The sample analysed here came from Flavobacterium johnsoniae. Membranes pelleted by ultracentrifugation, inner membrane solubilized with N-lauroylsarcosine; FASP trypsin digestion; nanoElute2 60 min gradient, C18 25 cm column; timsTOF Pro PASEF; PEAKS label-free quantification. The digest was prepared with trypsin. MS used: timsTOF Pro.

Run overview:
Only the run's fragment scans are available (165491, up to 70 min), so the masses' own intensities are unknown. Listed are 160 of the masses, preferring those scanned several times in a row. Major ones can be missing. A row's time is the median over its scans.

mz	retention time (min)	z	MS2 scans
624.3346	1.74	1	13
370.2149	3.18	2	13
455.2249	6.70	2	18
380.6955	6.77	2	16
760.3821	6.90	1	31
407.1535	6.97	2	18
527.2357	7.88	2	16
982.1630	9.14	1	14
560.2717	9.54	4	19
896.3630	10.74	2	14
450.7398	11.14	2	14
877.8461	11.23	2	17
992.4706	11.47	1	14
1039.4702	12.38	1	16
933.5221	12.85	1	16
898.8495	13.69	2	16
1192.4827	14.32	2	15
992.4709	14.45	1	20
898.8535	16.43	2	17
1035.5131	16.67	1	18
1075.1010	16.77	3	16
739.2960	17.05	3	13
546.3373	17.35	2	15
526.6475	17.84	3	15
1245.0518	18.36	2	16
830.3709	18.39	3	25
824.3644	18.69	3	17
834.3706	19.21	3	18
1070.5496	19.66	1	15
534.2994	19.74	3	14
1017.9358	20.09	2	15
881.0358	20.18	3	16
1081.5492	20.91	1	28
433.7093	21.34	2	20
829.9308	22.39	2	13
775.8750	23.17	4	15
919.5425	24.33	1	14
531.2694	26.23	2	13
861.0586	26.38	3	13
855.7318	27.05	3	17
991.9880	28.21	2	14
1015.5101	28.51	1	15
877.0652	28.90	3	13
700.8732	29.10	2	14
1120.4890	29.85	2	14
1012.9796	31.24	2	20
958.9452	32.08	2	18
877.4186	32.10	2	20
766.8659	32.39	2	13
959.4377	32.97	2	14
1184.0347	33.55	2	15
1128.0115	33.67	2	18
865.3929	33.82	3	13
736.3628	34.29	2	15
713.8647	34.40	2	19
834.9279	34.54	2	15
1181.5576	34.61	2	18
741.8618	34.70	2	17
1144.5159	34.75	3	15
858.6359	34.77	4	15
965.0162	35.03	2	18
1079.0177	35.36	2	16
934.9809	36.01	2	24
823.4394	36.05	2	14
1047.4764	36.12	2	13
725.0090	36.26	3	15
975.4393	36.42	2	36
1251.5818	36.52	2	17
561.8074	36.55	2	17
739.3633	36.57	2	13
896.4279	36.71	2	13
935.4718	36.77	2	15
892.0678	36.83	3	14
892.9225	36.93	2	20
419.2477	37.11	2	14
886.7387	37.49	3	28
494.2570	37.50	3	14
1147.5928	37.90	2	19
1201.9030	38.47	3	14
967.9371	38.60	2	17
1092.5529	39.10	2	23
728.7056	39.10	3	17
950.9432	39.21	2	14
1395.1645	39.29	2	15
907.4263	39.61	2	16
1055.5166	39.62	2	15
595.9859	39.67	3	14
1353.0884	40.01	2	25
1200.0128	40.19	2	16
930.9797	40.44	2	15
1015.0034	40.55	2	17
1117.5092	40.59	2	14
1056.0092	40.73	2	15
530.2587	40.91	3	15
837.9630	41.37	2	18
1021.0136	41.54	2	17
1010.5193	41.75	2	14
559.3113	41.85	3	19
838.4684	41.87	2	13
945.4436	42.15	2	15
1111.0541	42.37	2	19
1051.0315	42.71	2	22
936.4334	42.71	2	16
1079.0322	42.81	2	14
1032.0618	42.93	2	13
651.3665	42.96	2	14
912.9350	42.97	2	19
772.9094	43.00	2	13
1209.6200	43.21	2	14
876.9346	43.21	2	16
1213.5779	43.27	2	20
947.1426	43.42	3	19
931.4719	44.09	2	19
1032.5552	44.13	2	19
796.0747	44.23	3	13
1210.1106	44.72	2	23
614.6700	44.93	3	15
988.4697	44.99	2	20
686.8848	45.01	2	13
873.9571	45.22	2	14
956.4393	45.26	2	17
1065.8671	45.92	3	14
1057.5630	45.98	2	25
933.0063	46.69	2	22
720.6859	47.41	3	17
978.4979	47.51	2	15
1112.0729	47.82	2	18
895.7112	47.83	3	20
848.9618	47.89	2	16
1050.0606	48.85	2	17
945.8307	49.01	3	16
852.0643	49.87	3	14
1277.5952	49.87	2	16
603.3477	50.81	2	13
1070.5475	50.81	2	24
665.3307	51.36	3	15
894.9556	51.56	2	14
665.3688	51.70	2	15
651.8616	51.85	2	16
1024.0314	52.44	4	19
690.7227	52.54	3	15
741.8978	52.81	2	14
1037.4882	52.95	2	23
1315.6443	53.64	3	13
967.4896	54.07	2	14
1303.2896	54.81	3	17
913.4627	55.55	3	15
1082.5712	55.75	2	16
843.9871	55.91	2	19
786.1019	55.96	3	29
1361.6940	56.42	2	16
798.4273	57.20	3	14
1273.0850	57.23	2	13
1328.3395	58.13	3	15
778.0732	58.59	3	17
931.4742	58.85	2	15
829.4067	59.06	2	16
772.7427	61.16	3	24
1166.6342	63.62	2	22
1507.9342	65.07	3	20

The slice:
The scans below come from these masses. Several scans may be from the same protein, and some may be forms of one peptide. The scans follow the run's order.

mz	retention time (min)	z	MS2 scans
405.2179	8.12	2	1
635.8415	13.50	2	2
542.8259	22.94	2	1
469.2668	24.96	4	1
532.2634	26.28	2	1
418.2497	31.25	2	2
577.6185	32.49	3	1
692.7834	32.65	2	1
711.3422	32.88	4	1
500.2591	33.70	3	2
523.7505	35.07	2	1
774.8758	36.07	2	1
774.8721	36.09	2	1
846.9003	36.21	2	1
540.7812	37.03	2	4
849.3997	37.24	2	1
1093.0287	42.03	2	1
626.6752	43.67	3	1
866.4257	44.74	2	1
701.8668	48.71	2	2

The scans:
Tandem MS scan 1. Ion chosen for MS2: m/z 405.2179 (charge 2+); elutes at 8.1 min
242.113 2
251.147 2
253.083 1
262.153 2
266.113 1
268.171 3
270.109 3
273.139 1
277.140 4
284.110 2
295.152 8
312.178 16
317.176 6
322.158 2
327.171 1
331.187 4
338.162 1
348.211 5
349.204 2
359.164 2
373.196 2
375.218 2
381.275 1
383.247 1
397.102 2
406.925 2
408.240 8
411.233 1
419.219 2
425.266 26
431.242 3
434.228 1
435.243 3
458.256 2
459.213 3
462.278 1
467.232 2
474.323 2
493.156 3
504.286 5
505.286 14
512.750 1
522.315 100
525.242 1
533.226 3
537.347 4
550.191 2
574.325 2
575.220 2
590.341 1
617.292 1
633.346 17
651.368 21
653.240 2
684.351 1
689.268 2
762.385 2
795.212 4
Proposed peptides:
#1 GTEPLHR - 99%
Source protein: Uncharacterized protein (Fjoh_0657, A5FM81)
Peak annotations: 270.109 [b(3)-18]; 295.152 [y(2)-17]; 312.178 [y(2)]; 317.176 [y(5)-18^2]; 408.240 [y(3)-17]; 425.266 [y(3)]; 505.286 [y(4)-17]; 522.315 [y(4)]; 617.292 [b(6)-18]; 633.346 [y(5)-18]; 651.368 [y(5)]

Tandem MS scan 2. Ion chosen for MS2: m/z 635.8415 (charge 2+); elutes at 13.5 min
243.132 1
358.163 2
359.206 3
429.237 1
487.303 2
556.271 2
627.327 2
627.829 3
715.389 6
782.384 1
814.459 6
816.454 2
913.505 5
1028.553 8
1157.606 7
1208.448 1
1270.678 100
Proposed peptides:
#1 IEDVVNNKPSR - 99%
Source protein: Uncharacterized protein (Fjoh_0657, A5FM81)
Peak annotations: 243.132 [b(2)]; 358.163 [b(3)]; 359.206 [y(3)]; 487.303 [y(4)]; 627.327 [precursor-17^2]; 627.829 [precursor-17^2 M+1]; 715.389 [y(6)]; 814.459 [y(7)]; 1028.553 [y(9)]; 1157.606 [y(10)]; 1270.678 [precursor]

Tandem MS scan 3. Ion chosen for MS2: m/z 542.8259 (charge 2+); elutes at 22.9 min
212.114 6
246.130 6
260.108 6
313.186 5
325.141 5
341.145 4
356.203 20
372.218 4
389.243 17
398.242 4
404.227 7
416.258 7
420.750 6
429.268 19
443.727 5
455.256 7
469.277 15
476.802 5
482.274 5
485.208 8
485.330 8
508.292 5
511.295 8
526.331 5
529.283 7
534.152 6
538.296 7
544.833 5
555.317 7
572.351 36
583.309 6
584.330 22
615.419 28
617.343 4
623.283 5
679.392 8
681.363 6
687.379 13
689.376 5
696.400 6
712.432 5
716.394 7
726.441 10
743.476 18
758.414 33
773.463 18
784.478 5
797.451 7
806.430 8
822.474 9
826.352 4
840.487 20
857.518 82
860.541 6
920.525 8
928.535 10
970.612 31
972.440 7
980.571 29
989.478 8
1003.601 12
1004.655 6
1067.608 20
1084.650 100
Proposed peptides:
#1 NLNQLLNKK - 99%
Source protein: Uncharacterized protein (Fjoh_0657, A5FM81)
Peak annotations: 372.218 [y(3)-17]; 389.243 [y(3)]; 420.750 [y(7)-17^2]; 429.268 [y(7)^2]; 469.277 [int LNQL]; 583.309 [b(5)]; 615.419 [y(5)]; 696.400 [b(6)]; 726.441 [y(6)-17]; 743.476 [y(6)]; 840.487 [y(7)-17]; 857.518 [y(7)]; 920.525 [b(8)-18]; 970.612 [y(8)]; 1084.650 [precursor]

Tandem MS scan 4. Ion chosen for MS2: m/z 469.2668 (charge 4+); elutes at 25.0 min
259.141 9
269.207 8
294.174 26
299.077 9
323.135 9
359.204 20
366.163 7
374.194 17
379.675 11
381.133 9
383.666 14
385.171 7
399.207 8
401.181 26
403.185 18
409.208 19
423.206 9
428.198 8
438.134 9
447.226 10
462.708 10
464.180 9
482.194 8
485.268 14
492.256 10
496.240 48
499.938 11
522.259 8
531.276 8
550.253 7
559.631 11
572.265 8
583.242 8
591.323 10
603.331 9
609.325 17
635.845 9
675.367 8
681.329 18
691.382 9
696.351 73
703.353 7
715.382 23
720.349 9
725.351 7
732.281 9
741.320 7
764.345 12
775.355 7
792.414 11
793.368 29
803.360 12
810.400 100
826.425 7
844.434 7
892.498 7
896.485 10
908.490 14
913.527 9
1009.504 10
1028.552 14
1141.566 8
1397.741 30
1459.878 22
Relative to scan 2, this peptide measures about 603.37 Da heavier. Shared peaks include scan 2's y(3), y(6) and y(9).
Proposed peptides:
#1 VVYNKIEDVVNNKPSR - 90%
Source protein: Uncharacterized protein (Fjoh_0657, A5FM81)
Peak annotations: 359.204 [y(3)]; 635.845 [y(11)^2]; 691.382 [y(12)-17^2]; 715.382 [y(6)]; 896.485 [y(8)-17]; 913.527 [y(8)]; 1028.552 [y(9)]

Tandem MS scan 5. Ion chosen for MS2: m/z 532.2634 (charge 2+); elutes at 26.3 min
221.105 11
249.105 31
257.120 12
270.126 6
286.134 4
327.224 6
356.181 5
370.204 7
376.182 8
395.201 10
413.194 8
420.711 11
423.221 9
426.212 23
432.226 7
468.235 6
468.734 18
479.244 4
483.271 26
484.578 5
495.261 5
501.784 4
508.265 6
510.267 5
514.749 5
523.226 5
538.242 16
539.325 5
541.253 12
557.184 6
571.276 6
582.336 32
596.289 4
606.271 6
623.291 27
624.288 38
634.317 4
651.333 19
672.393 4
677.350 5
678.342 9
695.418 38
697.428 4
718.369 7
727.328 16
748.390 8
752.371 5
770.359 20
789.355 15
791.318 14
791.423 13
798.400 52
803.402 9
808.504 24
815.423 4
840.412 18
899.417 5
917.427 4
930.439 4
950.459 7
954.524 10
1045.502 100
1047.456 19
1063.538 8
Proposed peptides:
#1 QHFIDFEK - 99%
Source protein: Uncharacterized protein (Fjoh_0657, A5FM81)
Peak annotations: 413.194 [b(3)]; 423.221 [y(3)]; 468.235 [y(7)^2]; 508.265 [b(4)-18]; 538.242 [y(4)]; 623.291 [b(5)-18]; 624.288 [b(5)-17]; 634.317 [y(5)-17]; 651.333 [y(5)]; 770.359 [b(6)-18]; 798.400 [y(6)]; 899.417 [b(7)-18]; 917.427 [b(7)]

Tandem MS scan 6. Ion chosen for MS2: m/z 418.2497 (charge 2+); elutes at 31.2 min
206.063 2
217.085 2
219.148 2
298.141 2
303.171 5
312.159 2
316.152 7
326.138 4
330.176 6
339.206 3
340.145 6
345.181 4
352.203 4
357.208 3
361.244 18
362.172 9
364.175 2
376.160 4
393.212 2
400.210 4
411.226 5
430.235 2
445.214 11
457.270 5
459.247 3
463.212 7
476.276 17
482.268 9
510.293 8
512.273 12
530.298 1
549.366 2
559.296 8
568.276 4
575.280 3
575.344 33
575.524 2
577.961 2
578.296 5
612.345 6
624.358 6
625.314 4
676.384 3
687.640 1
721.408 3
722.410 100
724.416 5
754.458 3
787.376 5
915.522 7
Proposed peptides:
#1 IFVDTLK - 80%
Source protein: Uncharacterized protein (Fjoh_0657, A5FM81), if the peptide is right
Peak annotations: 298.141 [int VDT-18]; 316.152 [int VDT]; 361.244 [y(3)]; 362.172 [int FVD]; 459.247 [y(4)-17]; 476.276 [y(4)]; 575.344 [y(5)]; 722.410 [y(6)]

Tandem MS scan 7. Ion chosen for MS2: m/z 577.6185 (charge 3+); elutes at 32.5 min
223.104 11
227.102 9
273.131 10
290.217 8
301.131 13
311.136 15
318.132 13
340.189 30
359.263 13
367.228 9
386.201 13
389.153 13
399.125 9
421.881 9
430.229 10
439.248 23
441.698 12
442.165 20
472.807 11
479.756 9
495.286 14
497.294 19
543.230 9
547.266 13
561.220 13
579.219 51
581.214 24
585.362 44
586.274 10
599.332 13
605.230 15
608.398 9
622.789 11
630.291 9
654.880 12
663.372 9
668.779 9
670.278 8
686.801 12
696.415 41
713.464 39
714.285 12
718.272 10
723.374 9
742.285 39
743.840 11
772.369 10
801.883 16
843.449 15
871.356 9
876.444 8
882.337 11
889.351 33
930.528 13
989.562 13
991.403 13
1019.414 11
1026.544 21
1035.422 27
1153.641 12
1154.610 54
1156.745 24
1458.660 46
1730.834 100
Proposed peptides:
#1 HYYDYFEKPELVK - 99%
Source protein: 3-oxoacyl-[acyl-carrier-protein] synthase-1 (SAMN05444388_101859, A0A1M5HH28)
Peak annotations: 273.131 [a(2)]; 301.131 [b(2)]; 340.189 [int PEL]; 359.263 [y(3)]; 495.286 [y(8)^2]; 561.220 [b(4)-18]; 579.219 [b(4)]; 585.362 [y(5)]; 686.801 [b(10)^2]; 713.464 [y(6)]; 714.285 [a(5)]; 742.285 [b(5)]; 871.356 [b(6)-18]; 889.351 [b(6)]; 989.562 [y(8)]; 1730.834 [precursor]

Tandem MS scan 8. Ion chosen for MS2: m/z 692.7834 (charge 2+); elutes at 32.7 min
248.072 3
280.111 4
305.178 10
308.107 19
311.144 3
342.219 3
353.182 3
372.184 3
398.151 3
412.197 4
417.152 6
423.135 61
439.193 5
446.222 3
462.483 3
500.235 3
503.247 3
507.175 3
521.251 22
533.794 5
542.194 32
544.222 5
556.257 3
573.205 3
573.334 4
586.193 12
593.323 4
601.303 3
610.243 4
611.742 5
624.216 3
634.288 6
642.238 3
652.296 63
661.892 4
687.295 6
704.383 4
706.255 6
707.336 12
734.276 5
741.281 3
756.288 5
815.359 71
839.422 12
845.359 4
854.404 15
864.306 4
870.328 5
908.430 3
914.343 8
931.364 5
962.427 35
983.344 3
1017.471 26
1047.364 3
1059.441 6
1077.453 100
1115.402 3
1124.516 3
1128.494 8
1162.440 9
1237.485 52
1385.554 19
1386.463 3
Proposed peptides:
#1 FC[Carbamidomethyl]DFYMTDSAK - 99%
Source protein: Uncharacterized protein (Fjoh_0657, A5FM81)
Peak annotations: 280.111 [a(2)]; 305.178 [y(3)]; 308.107 [b(2)]; 423.135 [b(3)]; 503.247 [y(5)-18]; 521.251 [y(5)]; 586.193 [int C[Carbamidomethyl]DFY]; 610.243 [y(10)-18^2]; 634.288 [y(6)-18]; 652.296 [y(6)]; 815.359 [y(7)]; 864.306 [b(6)]; 962.427 [y(8)]; 1059.441 [y(9)-18]; 1077.453 [y(9)]; 1237.485 [y(10)]

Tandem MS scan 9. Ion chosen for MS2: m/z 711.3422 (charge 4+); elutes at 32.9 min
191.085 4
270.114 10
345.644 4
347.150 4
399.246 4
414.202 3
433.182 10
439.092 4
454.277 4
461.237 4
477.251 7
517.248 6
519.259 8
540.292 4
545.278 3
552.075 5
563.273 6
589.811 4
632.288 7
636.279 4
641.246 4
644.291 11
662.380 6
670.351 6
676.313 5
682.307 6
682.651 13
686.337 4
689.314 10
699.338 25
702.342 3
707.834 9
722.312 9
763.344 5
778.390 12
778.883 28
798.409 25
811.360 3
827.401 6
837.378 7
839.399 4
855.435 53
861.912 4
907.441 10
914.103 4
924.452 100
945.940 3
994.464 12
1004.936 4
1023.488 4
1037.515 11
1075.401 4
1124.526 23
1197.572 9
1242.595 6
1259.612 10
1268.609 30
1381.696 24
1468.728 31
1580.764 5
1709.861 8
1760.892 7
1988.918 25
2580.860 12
Proposed peptides:
#1 NAIREDVGPGDYSSLAC[Carbamidomethyl]IPDTAHGQAK - 99%
Source protein: Probable nicotinate-nucleotide pyrophosphorylase [carboxylating] (Fjoh_3488, A5FE64)
Peak annotations: 414.202 [y(8)^2]; 461.237 [y(13)^3]; 519.259 [y(15)^3]; 540.292 [y(5)]; 699.338 [b(6)]; 778.390 [y(15)^2]; 778.883 [b(15)-18^2]; 798.409 [b(7)]; 827.401 [y(8)]; 855.435 [b(8)]; 907.441 [y(9)-17]; 924.452 [y(9)]; 945.940 [y(18)^2]; 994.464 [y(19)^2]; 1124.526 [b(11)]; 1197.572 [y(11)]; 1268.609 [y(12)]; 1381.696 [y(13)]; 1468.728 [y(14)]

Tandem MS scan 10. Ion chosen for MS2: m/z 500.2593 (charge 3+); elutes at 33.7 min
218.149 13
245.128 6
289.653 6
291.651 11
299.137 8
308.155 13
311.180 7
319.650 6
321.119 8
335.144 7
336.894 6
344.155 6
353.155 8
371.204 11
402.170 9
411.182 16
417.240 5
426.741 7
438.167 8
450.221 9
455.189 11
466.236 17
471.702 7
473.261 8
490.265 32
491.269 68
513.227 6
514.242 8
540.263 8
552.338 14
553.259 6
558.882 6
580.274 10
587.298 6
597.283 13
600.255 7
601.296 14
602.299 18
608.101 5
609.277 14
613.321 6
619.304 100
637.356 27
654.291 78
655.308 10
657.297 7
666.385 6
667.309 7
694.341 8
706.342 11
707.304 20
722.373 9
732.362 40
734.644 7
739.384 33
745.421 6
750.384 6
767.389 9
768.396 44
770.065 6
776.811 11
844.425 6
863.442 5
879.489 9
Proposed peptides:
#1 TNHLMGLLEGTNAK - 99%
Source protein: Probable nicotinate-nucleotide pyrophosphorylase [carboxylating] (Fjoh_3488, A5FE64)
Peak annotations: 218.149 [y(2)]; 335.144 [b(3)-18]; 344.155 [int GTNA]; 353.155 [b(3)]; 466.236 [b(4)]; 490.265 [y(5)]; 597.283 [b(5)]; 601.296 [y(6)-18]; 619.304 [y(6)]; 654.291 [b(6)]; 767.389 [b(7)]; 863.442 [b(8)-17]

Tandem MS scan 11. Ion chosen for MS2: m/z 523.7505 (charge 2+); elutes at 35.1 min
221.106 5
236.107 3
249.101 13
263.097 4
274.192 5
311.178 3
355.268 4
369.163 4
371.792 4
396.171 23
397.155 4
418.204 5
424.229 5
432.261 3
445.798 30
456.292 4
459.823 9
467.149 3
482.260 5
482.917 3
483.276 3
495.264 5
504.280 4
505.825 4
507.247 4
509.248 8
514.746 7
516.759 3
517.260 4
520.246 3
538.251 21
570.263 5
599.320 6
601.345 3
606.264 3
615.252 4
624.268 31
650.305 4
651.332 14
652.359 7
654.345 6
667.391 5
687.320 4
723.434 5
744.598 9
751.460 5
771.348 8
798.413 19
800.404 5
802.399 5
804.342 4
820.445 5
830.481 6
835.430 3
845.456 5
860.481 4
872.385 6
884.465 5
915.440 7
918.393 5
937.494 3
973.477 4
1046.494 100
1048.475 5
Compared with scan 5, the neutral mass is about 17.03 Da lighter. The peaks in common include scan 5's y(4), y(5) and y(6). Moved by the same mass: that scan's b(3) to 396.171.
Proposed peptides:
#1 [Gln->pyro-Glu]-QHFIDFEK - 99%
Source protein: Uncharacterized protein (Fjoh_0657, A5FM81)
Peak annotations: 221.106 [a(2)]; 249.101 [b(2)]; 396.171 [b(3)]; 509.248 [b(4)]; 514.746 [precursor-18^2]; 520.246 [y(4)-18]; 538.251 [y(4)]; 606.264 [b(5)-18]; 624.268 [b(5)]; 651.332 [y(5)]; 771.348 [b(6)]; 798.413 [y(6)]; 1046.494 [precursor]

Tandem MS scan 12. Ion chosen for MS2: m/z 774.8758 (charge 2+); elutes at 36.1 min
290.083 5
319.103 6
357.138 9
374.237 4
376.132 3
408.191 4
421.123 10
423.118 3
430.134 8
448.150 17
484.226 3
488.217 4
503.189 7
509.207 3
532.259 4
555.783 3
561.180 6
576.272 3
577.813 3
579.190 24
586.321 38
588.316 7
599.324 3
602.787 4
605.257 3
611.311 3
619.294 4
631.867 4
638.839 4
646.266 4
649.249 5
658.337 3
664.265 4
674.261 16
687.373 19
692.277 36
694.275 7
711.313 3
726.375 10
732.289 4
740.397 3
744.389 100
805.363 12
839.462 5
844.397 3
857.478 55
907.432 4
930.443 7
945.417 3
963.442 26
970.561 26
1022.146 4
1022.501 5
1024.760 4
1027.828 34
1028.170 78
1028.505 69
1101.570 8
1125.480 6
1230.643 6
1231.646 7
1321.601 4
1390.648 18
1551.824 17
Proposed peptides:
#1 SAC[Carbamidomethyl]EMLIGTPDNLK - 99%
Source protein: Uncharacterized protein (Fjoh_0657, A5FM81)
Peak annotations: 290.083 [int C[Carbamidomethyl]E]; 319.103 [b(3)]; 374.237 [y(3)]; 421.123 [int C[Carbamidomethyl]EM]; 430.134 [b(4)-18]; 448.150 [b(4)]; 561.180 [b(5)-18]; 579.190 [b(5)]; 586.321 [y(5)]; 674.261 [b(6)-18]; 687.373 [y(6)]; 692.277 [b(6)]; 726.375 [y(7)-18]; 744.389 [y(7)]; 805.363 [b(7)]; 839.462 [y(8)-18]; 857.478 [y(8)]; 945.417 [b(9)-18]; 963.442 [b(9)]; 970.561 [y(9)]; 1230.643 [y(11)]; 1231.646 [y(11) M+1]; 1390.648 [y(12)]

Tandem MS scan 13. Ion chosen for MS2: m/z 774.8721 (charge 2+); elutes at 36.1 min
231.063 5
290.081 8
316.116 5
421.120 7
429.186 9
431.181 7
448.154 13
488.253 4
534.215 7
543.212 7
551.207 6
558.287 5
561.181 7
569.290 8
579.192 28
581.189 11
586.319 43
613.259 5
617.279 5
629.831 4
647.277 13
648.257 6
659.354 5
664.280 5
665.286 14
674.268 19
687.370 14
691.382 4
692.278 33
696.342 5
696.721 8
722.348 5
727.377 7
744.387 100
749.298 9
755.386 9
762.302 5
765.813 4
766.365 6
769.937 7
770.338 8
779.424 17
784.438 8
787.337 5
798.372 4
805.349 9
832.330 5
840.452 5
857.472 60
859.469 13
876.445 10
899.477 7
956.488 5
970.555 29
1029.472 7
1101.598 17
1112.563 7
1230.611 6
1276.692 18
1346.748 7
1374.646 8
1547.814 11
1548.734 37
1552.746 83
Same precursor as scan 12 and at about the same time. The peaks in common include scan 12's b(5), b(6), b(7), y(5), y(6), y(7), y(8) and y(9).
Proposed peptides:
#1 SAC[Carbamidomethyl]EMLIGTPDNLK - 90%
Source protein: Uncharacterized protein (Fjoh_0657, A5FM81)
Peak annotations: 290.081 [int C[Carbamidomethyl]E]; 421.120 [int C[Carbamidomethyl]EM]; 448.154 [b(4)]; 561.181 [b(5)-18]; 569.290 [y(5)-17]; 579.192 [b(5)]; 586.319 [y(5)]; 664.280 [a(6)]; 674.268 [b(6)-18]; 687.370 [y(6)]; 692.278 [b(6)]; 722.348 [y(13)-18^2]; 744.387 [y(7)]; 766.365 [precursor-17^2]; 787.337 [b(7)-18]; 805.349 [b(7)]; 840.452 [y(8)-17]; 857.472 [y(8)]; 970.555 [y(9)]; 1101.598 [y(10)]; 1548.734 [precursor]

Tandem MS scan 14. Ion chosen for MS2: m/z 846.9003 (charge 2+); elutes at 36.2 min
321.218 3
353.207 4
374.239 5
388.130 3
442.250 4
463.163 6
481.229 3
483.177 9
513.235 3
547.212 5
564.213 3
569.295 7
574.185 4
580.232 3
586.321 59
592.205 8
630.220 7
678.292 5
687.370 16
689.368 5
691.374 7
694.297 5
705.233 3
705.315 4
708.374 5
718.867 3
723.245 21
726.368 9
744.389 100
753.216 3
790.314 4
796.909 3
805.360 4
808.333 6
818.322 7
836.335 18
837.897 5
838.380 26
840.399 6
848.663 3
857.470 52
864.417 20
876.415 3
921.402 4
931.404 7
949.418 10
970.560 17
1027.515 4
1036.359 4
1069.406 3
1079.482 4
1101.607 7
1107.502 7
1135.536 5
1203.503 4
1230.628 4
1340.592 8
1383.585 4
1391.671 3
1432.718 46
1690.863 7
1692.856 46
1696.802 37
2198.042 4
Compared with scan 12, this peptide measures about 144.05 Da heavier. Recurring here: scan 12's y(3), y(5), y(6), y(7), y(8), y(9) and y(11). Shifted by that mass: scan 12's b(3) to 463.163 (b(5) here), b(4) to 592.205 (b(6) here), b(5) to 723.245 (b(7) here), b(6) to 836.335 (b(8) here), b(7) to 949.418 (b(9) here).
Proposed peptides:
#1 SGSAC[Carbamidomethyl]EMLIGTPDNLK - 99%
Source protein: Uncharacterized protein (Fjoh_0657, A5FM81)
Peak annotations: 374.239 [y(3)]; 463.163 [b(5)]; 564.213 [a(6)]; 569.295 [y(5)-17]; 574.185 [b(6)-18]; 586.321 [y(5)]; 592.205 [b(6)]; 687.370 [y(6)]; 705.233 [b(7)-18]; 723.245 [b(7)]; 726.368 [y(7)-18]; 744.389 [y(7)]; 808.333 [a(8)]; 818.322 [b(8)-18]; 836.335 [b(8)]; 837.897 [precursor-18^2]; 838.380 [precursor-17^2]; 857.470 [y(8)]; 931.404 [b(9)-18]; 949.418 [b(9)]; 970.560 [y(9)]; 1079.482 [a(11)]; 1101.607 [y(10)]; 1107.502 [b(11)]; 1230.628 [y(11)]

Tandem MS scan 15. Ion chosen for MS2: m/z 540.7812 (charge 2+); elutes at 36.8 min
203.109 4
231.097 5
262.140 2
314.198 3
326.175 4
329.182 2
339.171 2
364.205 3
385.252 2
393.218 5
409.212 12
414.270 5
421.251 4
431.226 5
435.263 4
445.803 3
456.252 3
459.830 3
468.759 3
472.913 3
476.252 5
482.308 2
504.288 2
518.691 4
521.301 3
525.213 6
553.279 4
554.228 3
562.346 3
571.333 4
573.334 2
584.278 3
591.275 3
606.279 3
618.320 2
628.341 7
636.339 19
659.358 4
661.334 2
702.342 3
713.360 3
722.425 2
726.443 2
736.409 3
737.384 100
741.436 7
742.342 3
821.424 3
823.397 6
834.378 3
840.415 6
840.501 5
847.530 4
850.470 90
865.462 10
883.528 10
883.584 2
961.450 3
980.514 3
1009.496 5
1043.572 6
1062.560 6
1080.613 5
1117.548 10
Proposed peptides:
#1 TEITNLFDK - 99%
Source protein: Uncharacterized protein (Fjoh_0657, A5FM81)
Peak annotations: 231.097 [b(2)]; 262.140 [y(2)]; 326.175 [b(3)-18]; 329.182 [int ITN]; 409.212 [y(3)]; 476.252 [int TNLF]; 504.288 [y(4)-18]; 618.320 [y(5)-18]; 636.339 [y(5)]; 737.384 [y(6)]; 850.470 [y(7)]

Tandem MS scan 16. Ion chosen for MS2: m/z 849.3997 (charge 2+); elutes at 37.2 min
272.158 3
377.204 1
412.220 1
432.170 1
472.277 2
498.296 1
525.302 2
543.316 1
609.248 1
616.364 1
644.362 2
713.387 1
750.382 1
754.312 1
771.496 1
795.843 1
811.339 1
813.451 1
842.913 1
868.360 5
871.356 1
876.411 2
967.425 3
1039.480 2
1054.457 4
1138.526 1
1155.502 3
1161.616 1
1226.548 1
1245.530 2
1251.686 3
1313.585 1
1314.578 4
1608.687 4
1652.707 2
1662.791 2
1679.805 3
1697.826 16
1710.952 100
Proposed peptides:
#1 TGLISATSVGGMDMTEK - 90%
Source protein: 3-oxoacyl-[acyl-carrier-protein] synthase-1 (SAMN05444388_101859, A0A1M5HH28)
Peak annotations: 272.158 [b(3)]; 377.204 [y(3)]; 472.277 [b(5)]; 525.302 [b(6)-18]; 543.316 [b(6)]; 616.364 [a(7)]; 644.362 [b(7)]; 713.387 [b(8)-18]; 754.312 [y(6)]; 811.339 [y(7)]; 868.360 [y(8)]; 967.425 [y(9)]; 1054.457 [y(10)]; 1155.502 [y(11)]; 1226.548 [y(12)]; 1313.585 [y(13)]

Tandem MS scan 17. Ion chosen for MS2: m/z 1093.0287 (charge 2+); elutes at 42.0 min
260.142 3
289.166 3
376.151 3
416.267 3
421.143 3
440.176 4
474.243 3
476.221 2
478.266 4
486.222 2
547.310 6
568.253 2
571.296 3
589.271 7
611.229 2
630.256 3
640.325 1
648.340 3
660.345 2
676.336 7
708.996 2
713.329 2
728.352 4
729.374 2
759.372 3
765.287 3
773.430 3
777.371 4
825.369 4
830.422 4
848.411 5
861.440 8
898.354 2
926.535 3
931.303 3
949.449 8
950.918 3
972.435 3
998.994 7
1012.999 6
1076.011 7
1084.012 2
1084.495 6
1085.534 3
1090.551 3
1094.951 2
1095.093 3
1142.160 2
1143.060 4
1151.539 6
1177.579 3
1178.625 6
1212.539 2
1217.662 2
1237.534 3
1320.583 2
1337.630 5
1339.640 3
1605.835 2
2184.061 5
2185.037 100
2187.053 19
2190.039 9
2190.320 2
Proposed peptides:
#1 GMVSTISTAC[Carbamidomethyl]SSAANSIMLGAR - 90%
Source protein: 3-oxoacyl-[acyl-carrier-protein] synthase-1 (SAMN05444388_101859, A0A1M5HH28)
Peak annotations: 260.142 [a(3)]; 416.267 [y(4)]; 476.221 [b(5)]; 547.310 [y(5)]; 571.296 [b(6)-18]; 648.340 [a(7)]; 676.336 [b(7)]; 759.372 [b(8)-18]; 777.371 [b(8)]; 830.422 [b(9)-18]; 848.411 [b(9)]; 949.449 [y(19)^2]; 998.994 [y(20)^2]; 1084.012 [precursor-18^2]; 1084.495 [precursor-17^2]; 1090.551 [y(11)]; 1177.579 [y(12)]; 1320.583 [y(13)-17]; 1337.630 [y(13)]; 2185.037 [precursor]

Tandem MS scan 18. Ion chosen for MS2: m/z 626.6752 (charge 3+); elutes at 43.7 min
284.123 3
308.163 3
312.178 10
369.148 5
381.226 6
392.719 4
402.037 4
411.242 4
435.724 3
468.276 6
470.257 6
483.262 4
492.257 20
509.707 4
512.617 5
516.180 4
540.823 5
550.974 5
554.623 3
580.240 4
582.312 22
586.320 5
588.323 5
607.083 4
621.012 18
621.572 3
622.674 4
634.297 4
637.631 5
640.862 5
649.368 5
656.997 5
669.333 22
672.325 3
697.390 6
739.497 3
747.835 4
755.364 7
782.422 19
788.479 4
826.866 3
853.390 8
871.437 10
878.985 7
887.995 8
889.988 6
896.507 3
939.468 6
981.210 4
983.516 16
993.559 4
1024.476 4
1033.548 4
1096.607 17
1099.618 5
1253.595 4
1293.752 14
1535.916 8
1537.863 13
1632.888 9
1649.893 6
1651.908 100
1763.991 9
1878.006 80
Proposed peptides:
#1 NLDEIREILLSNGVHR - 99%
Source protein: Probable nicotinate-nucleotide pyrophosphorylase [carboxylating] (Fjoh_3488, A5FE64)
Peak annotations: 312.178 [y(2)]; 411.242 [y(3)]; 435.724 [b(7)^2]; 468.276 [y(4)]; 483.262 [b(8)-18^2]; 492.257 [b(8)^2]; 582.312 [y(5)]; 621.012 [precursor-17^3]; 669.333 [y(6)]; 782.422 [y(7)]; 853.390 [b(7)-17]; 983.516 [b(8)]; 1096.607 [b(9)]; 1293.752 [y(11)]; 1632.888 [y(14)-18]; 1763.991 [y(15)]

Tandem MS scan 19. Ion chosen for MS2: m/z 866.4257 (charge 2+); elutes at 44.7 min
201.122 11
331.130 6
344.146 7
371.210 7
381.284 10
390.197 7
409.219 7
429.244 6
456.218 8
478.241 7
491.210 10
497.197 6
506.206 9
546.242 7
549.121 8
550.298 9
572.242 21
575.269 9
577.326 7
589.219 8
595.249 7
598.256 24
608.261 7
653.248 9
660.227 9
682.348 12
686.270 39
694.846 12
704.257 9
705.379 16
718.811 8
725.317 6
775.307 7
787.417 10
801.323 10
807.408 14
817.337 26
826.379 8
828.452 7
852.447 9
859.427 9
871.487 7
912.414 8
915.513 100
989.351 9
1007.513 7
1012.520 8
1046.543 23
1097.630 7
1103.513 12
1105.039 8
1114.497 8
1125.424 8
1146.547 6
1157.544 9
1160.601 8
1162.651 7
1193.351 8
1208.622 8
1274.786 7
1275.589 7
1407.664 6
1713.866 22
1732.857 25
Proposed peptides:
#1 DIDLDNMPIGATESLK - 90%
Source protein: Uncharacterized protein (Fjoh_0657, A5FM81)
Peak annotations: 201.122 [a(2)]; 344.146 [b(3)]; 577.326 [y(5)]; 694.846 [y(13)^2]; 705.379 [y(7)]; 817.337 [b(7)]; 915.513 [y(9)]; 1046.543 [y(10)]; 1160.601 [y(11)]

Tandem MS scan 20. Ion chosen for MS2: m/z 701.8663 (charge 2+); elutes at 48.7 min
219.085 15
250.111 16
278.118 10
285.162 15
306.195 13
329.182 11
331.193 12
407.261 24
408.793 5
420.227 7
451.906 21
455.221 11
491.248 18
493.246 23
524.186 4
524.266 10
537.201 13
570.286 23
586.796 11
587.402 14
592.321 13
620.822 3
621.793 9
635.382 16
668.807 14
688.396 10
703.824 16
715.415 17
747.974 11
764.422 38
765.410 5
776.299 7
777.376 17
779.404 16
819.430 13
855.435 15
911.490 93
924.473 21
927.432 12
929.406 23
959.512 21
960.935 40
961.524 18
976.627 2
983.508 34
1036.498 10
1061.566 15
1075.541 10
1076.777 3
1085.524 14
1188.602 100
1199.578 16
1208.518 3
Proposed peptides:
#1 TLNYFEVEFIK - 99%
Source protein: Uncharacterized protein (Fjoh_0657, A5FM81)
Peak annotations: 329.182 [b(3)]; 407.261 [y(3)]; 635.382 [y(5)]; 764.422 [y(6)]; 911.490 [y(7)]; 1188.602 [y(9)]

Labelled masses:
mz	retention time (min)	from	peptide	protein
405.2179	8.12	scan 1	GTEPLHR	Uncharacterized protein (A5FM81)
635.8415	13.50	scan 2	IEDVVNNKPSR	Uncharacterized protein (A5FM81)
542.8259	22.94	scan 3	NLNQLLNKK	Uncharacterized protein (A5FM81)
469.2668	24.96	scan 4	VVYNKIEDVVNNKPSR	Uncharacterized protein (A5FM81)
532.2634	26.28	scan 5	QHFIDFEK	Uncharacterized protein (A5FM81)
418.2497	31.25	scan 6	IFVDTLK (uncertain)	Uncharacterized protein (A5FM81), if the peptide is right
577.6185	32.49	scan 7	HYYDYFEKPELVK	3-oxoacyl-[acyl-carrier-protein] synthase-1 (A0A1M5HH28)
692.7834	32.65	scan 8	FC[Carbamidomethyl]DFYMTDSAK	Uncharacterized protein (A5FM81)
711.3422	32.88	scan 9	NAIREDVGPGDYSSLAC[Carbamidomethyl]IPDTAHGQAK	Probable nicotinate-nucleotide pyrophosphorylase [carboxylating] (A5FE64)
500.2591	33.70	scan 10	TNHLMGLLEGTNAK	Probable nicotinate-nucleotide pyrophosphorylase [carboxylating] (A5FE64)
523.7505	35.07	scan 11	[Gln->pyro-Glu]-QHFIDFEK	Uncharacterized protein (A5FM81)
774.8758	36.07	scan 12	SAC[Carbamidomethyl]EMLIGTPDNLK	Uncharacterized protein (A5FM81)
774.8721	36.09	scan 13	SAC[Carbamidomethyl]EMLIGTPDNLK	Uncharacterized protein (A5FM81)
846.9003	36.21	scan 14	SGSAC[Carbamidomethyl]EMLIGTPDNLK	Uncharacterized protein (A5FM81)
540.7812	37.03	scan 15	TEITNLFDK	Uncharacterized protein (A5FM81)
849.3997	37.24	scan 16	TGLISATSVGGMDMTEK	3-oxoacyl-[acyl-carrier-protein] synthase-1 (A0A1M5HH28)
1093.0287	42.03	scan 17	GMVSTISTAC[Carbamidomethyl]SSAANSIMLGAR	3-oxoacyl-[acyl-carrier-protein] synthase-1 (A0A1M5HH28)
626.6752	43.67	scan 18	NLDEIREILLSNGVHR	Probable nicotinate-nucleotide pyrophosphorylase [carboxylating] (A5FE64)
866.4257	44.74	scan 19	DIDLDNMPIGATESLK	Uncharacterized protein (A5FM81)
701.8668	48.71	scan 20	TLNYFEVEFIK	Uncharacterized protein (A5FM81)

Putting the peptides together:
- Scans 1, 2, 3, 4, 5, 8, 11, 12, 13, 14, 15, 19 and 20: 11 peptides of Uncharacterized protein (Fjoh_0657, A5FM81). These scans cover residues 16-31, 58-89, 121-129, 140-150, 209-227, 237-243 and 305-313 of its 316 residues. Scan 6 may belong here too.
- Scans 7, 16 and 17: 3 peptides of 3-oxoacyl-[acyl-carrier-protein] synthase-1 (SAMN05444388_101859, A0A1M5HH28). These scans cover residues 99-128 and 150-171 of its 398 residues.
- Scans 9, 10 and 18: 3 peptides of Probable nicotinate-nucleotide pyrophosphorylase [carboxylating] (Fjoh_3488, A5FE64). These scans cover residues 17-43, 118-131 and 205-220 of its 285 residues.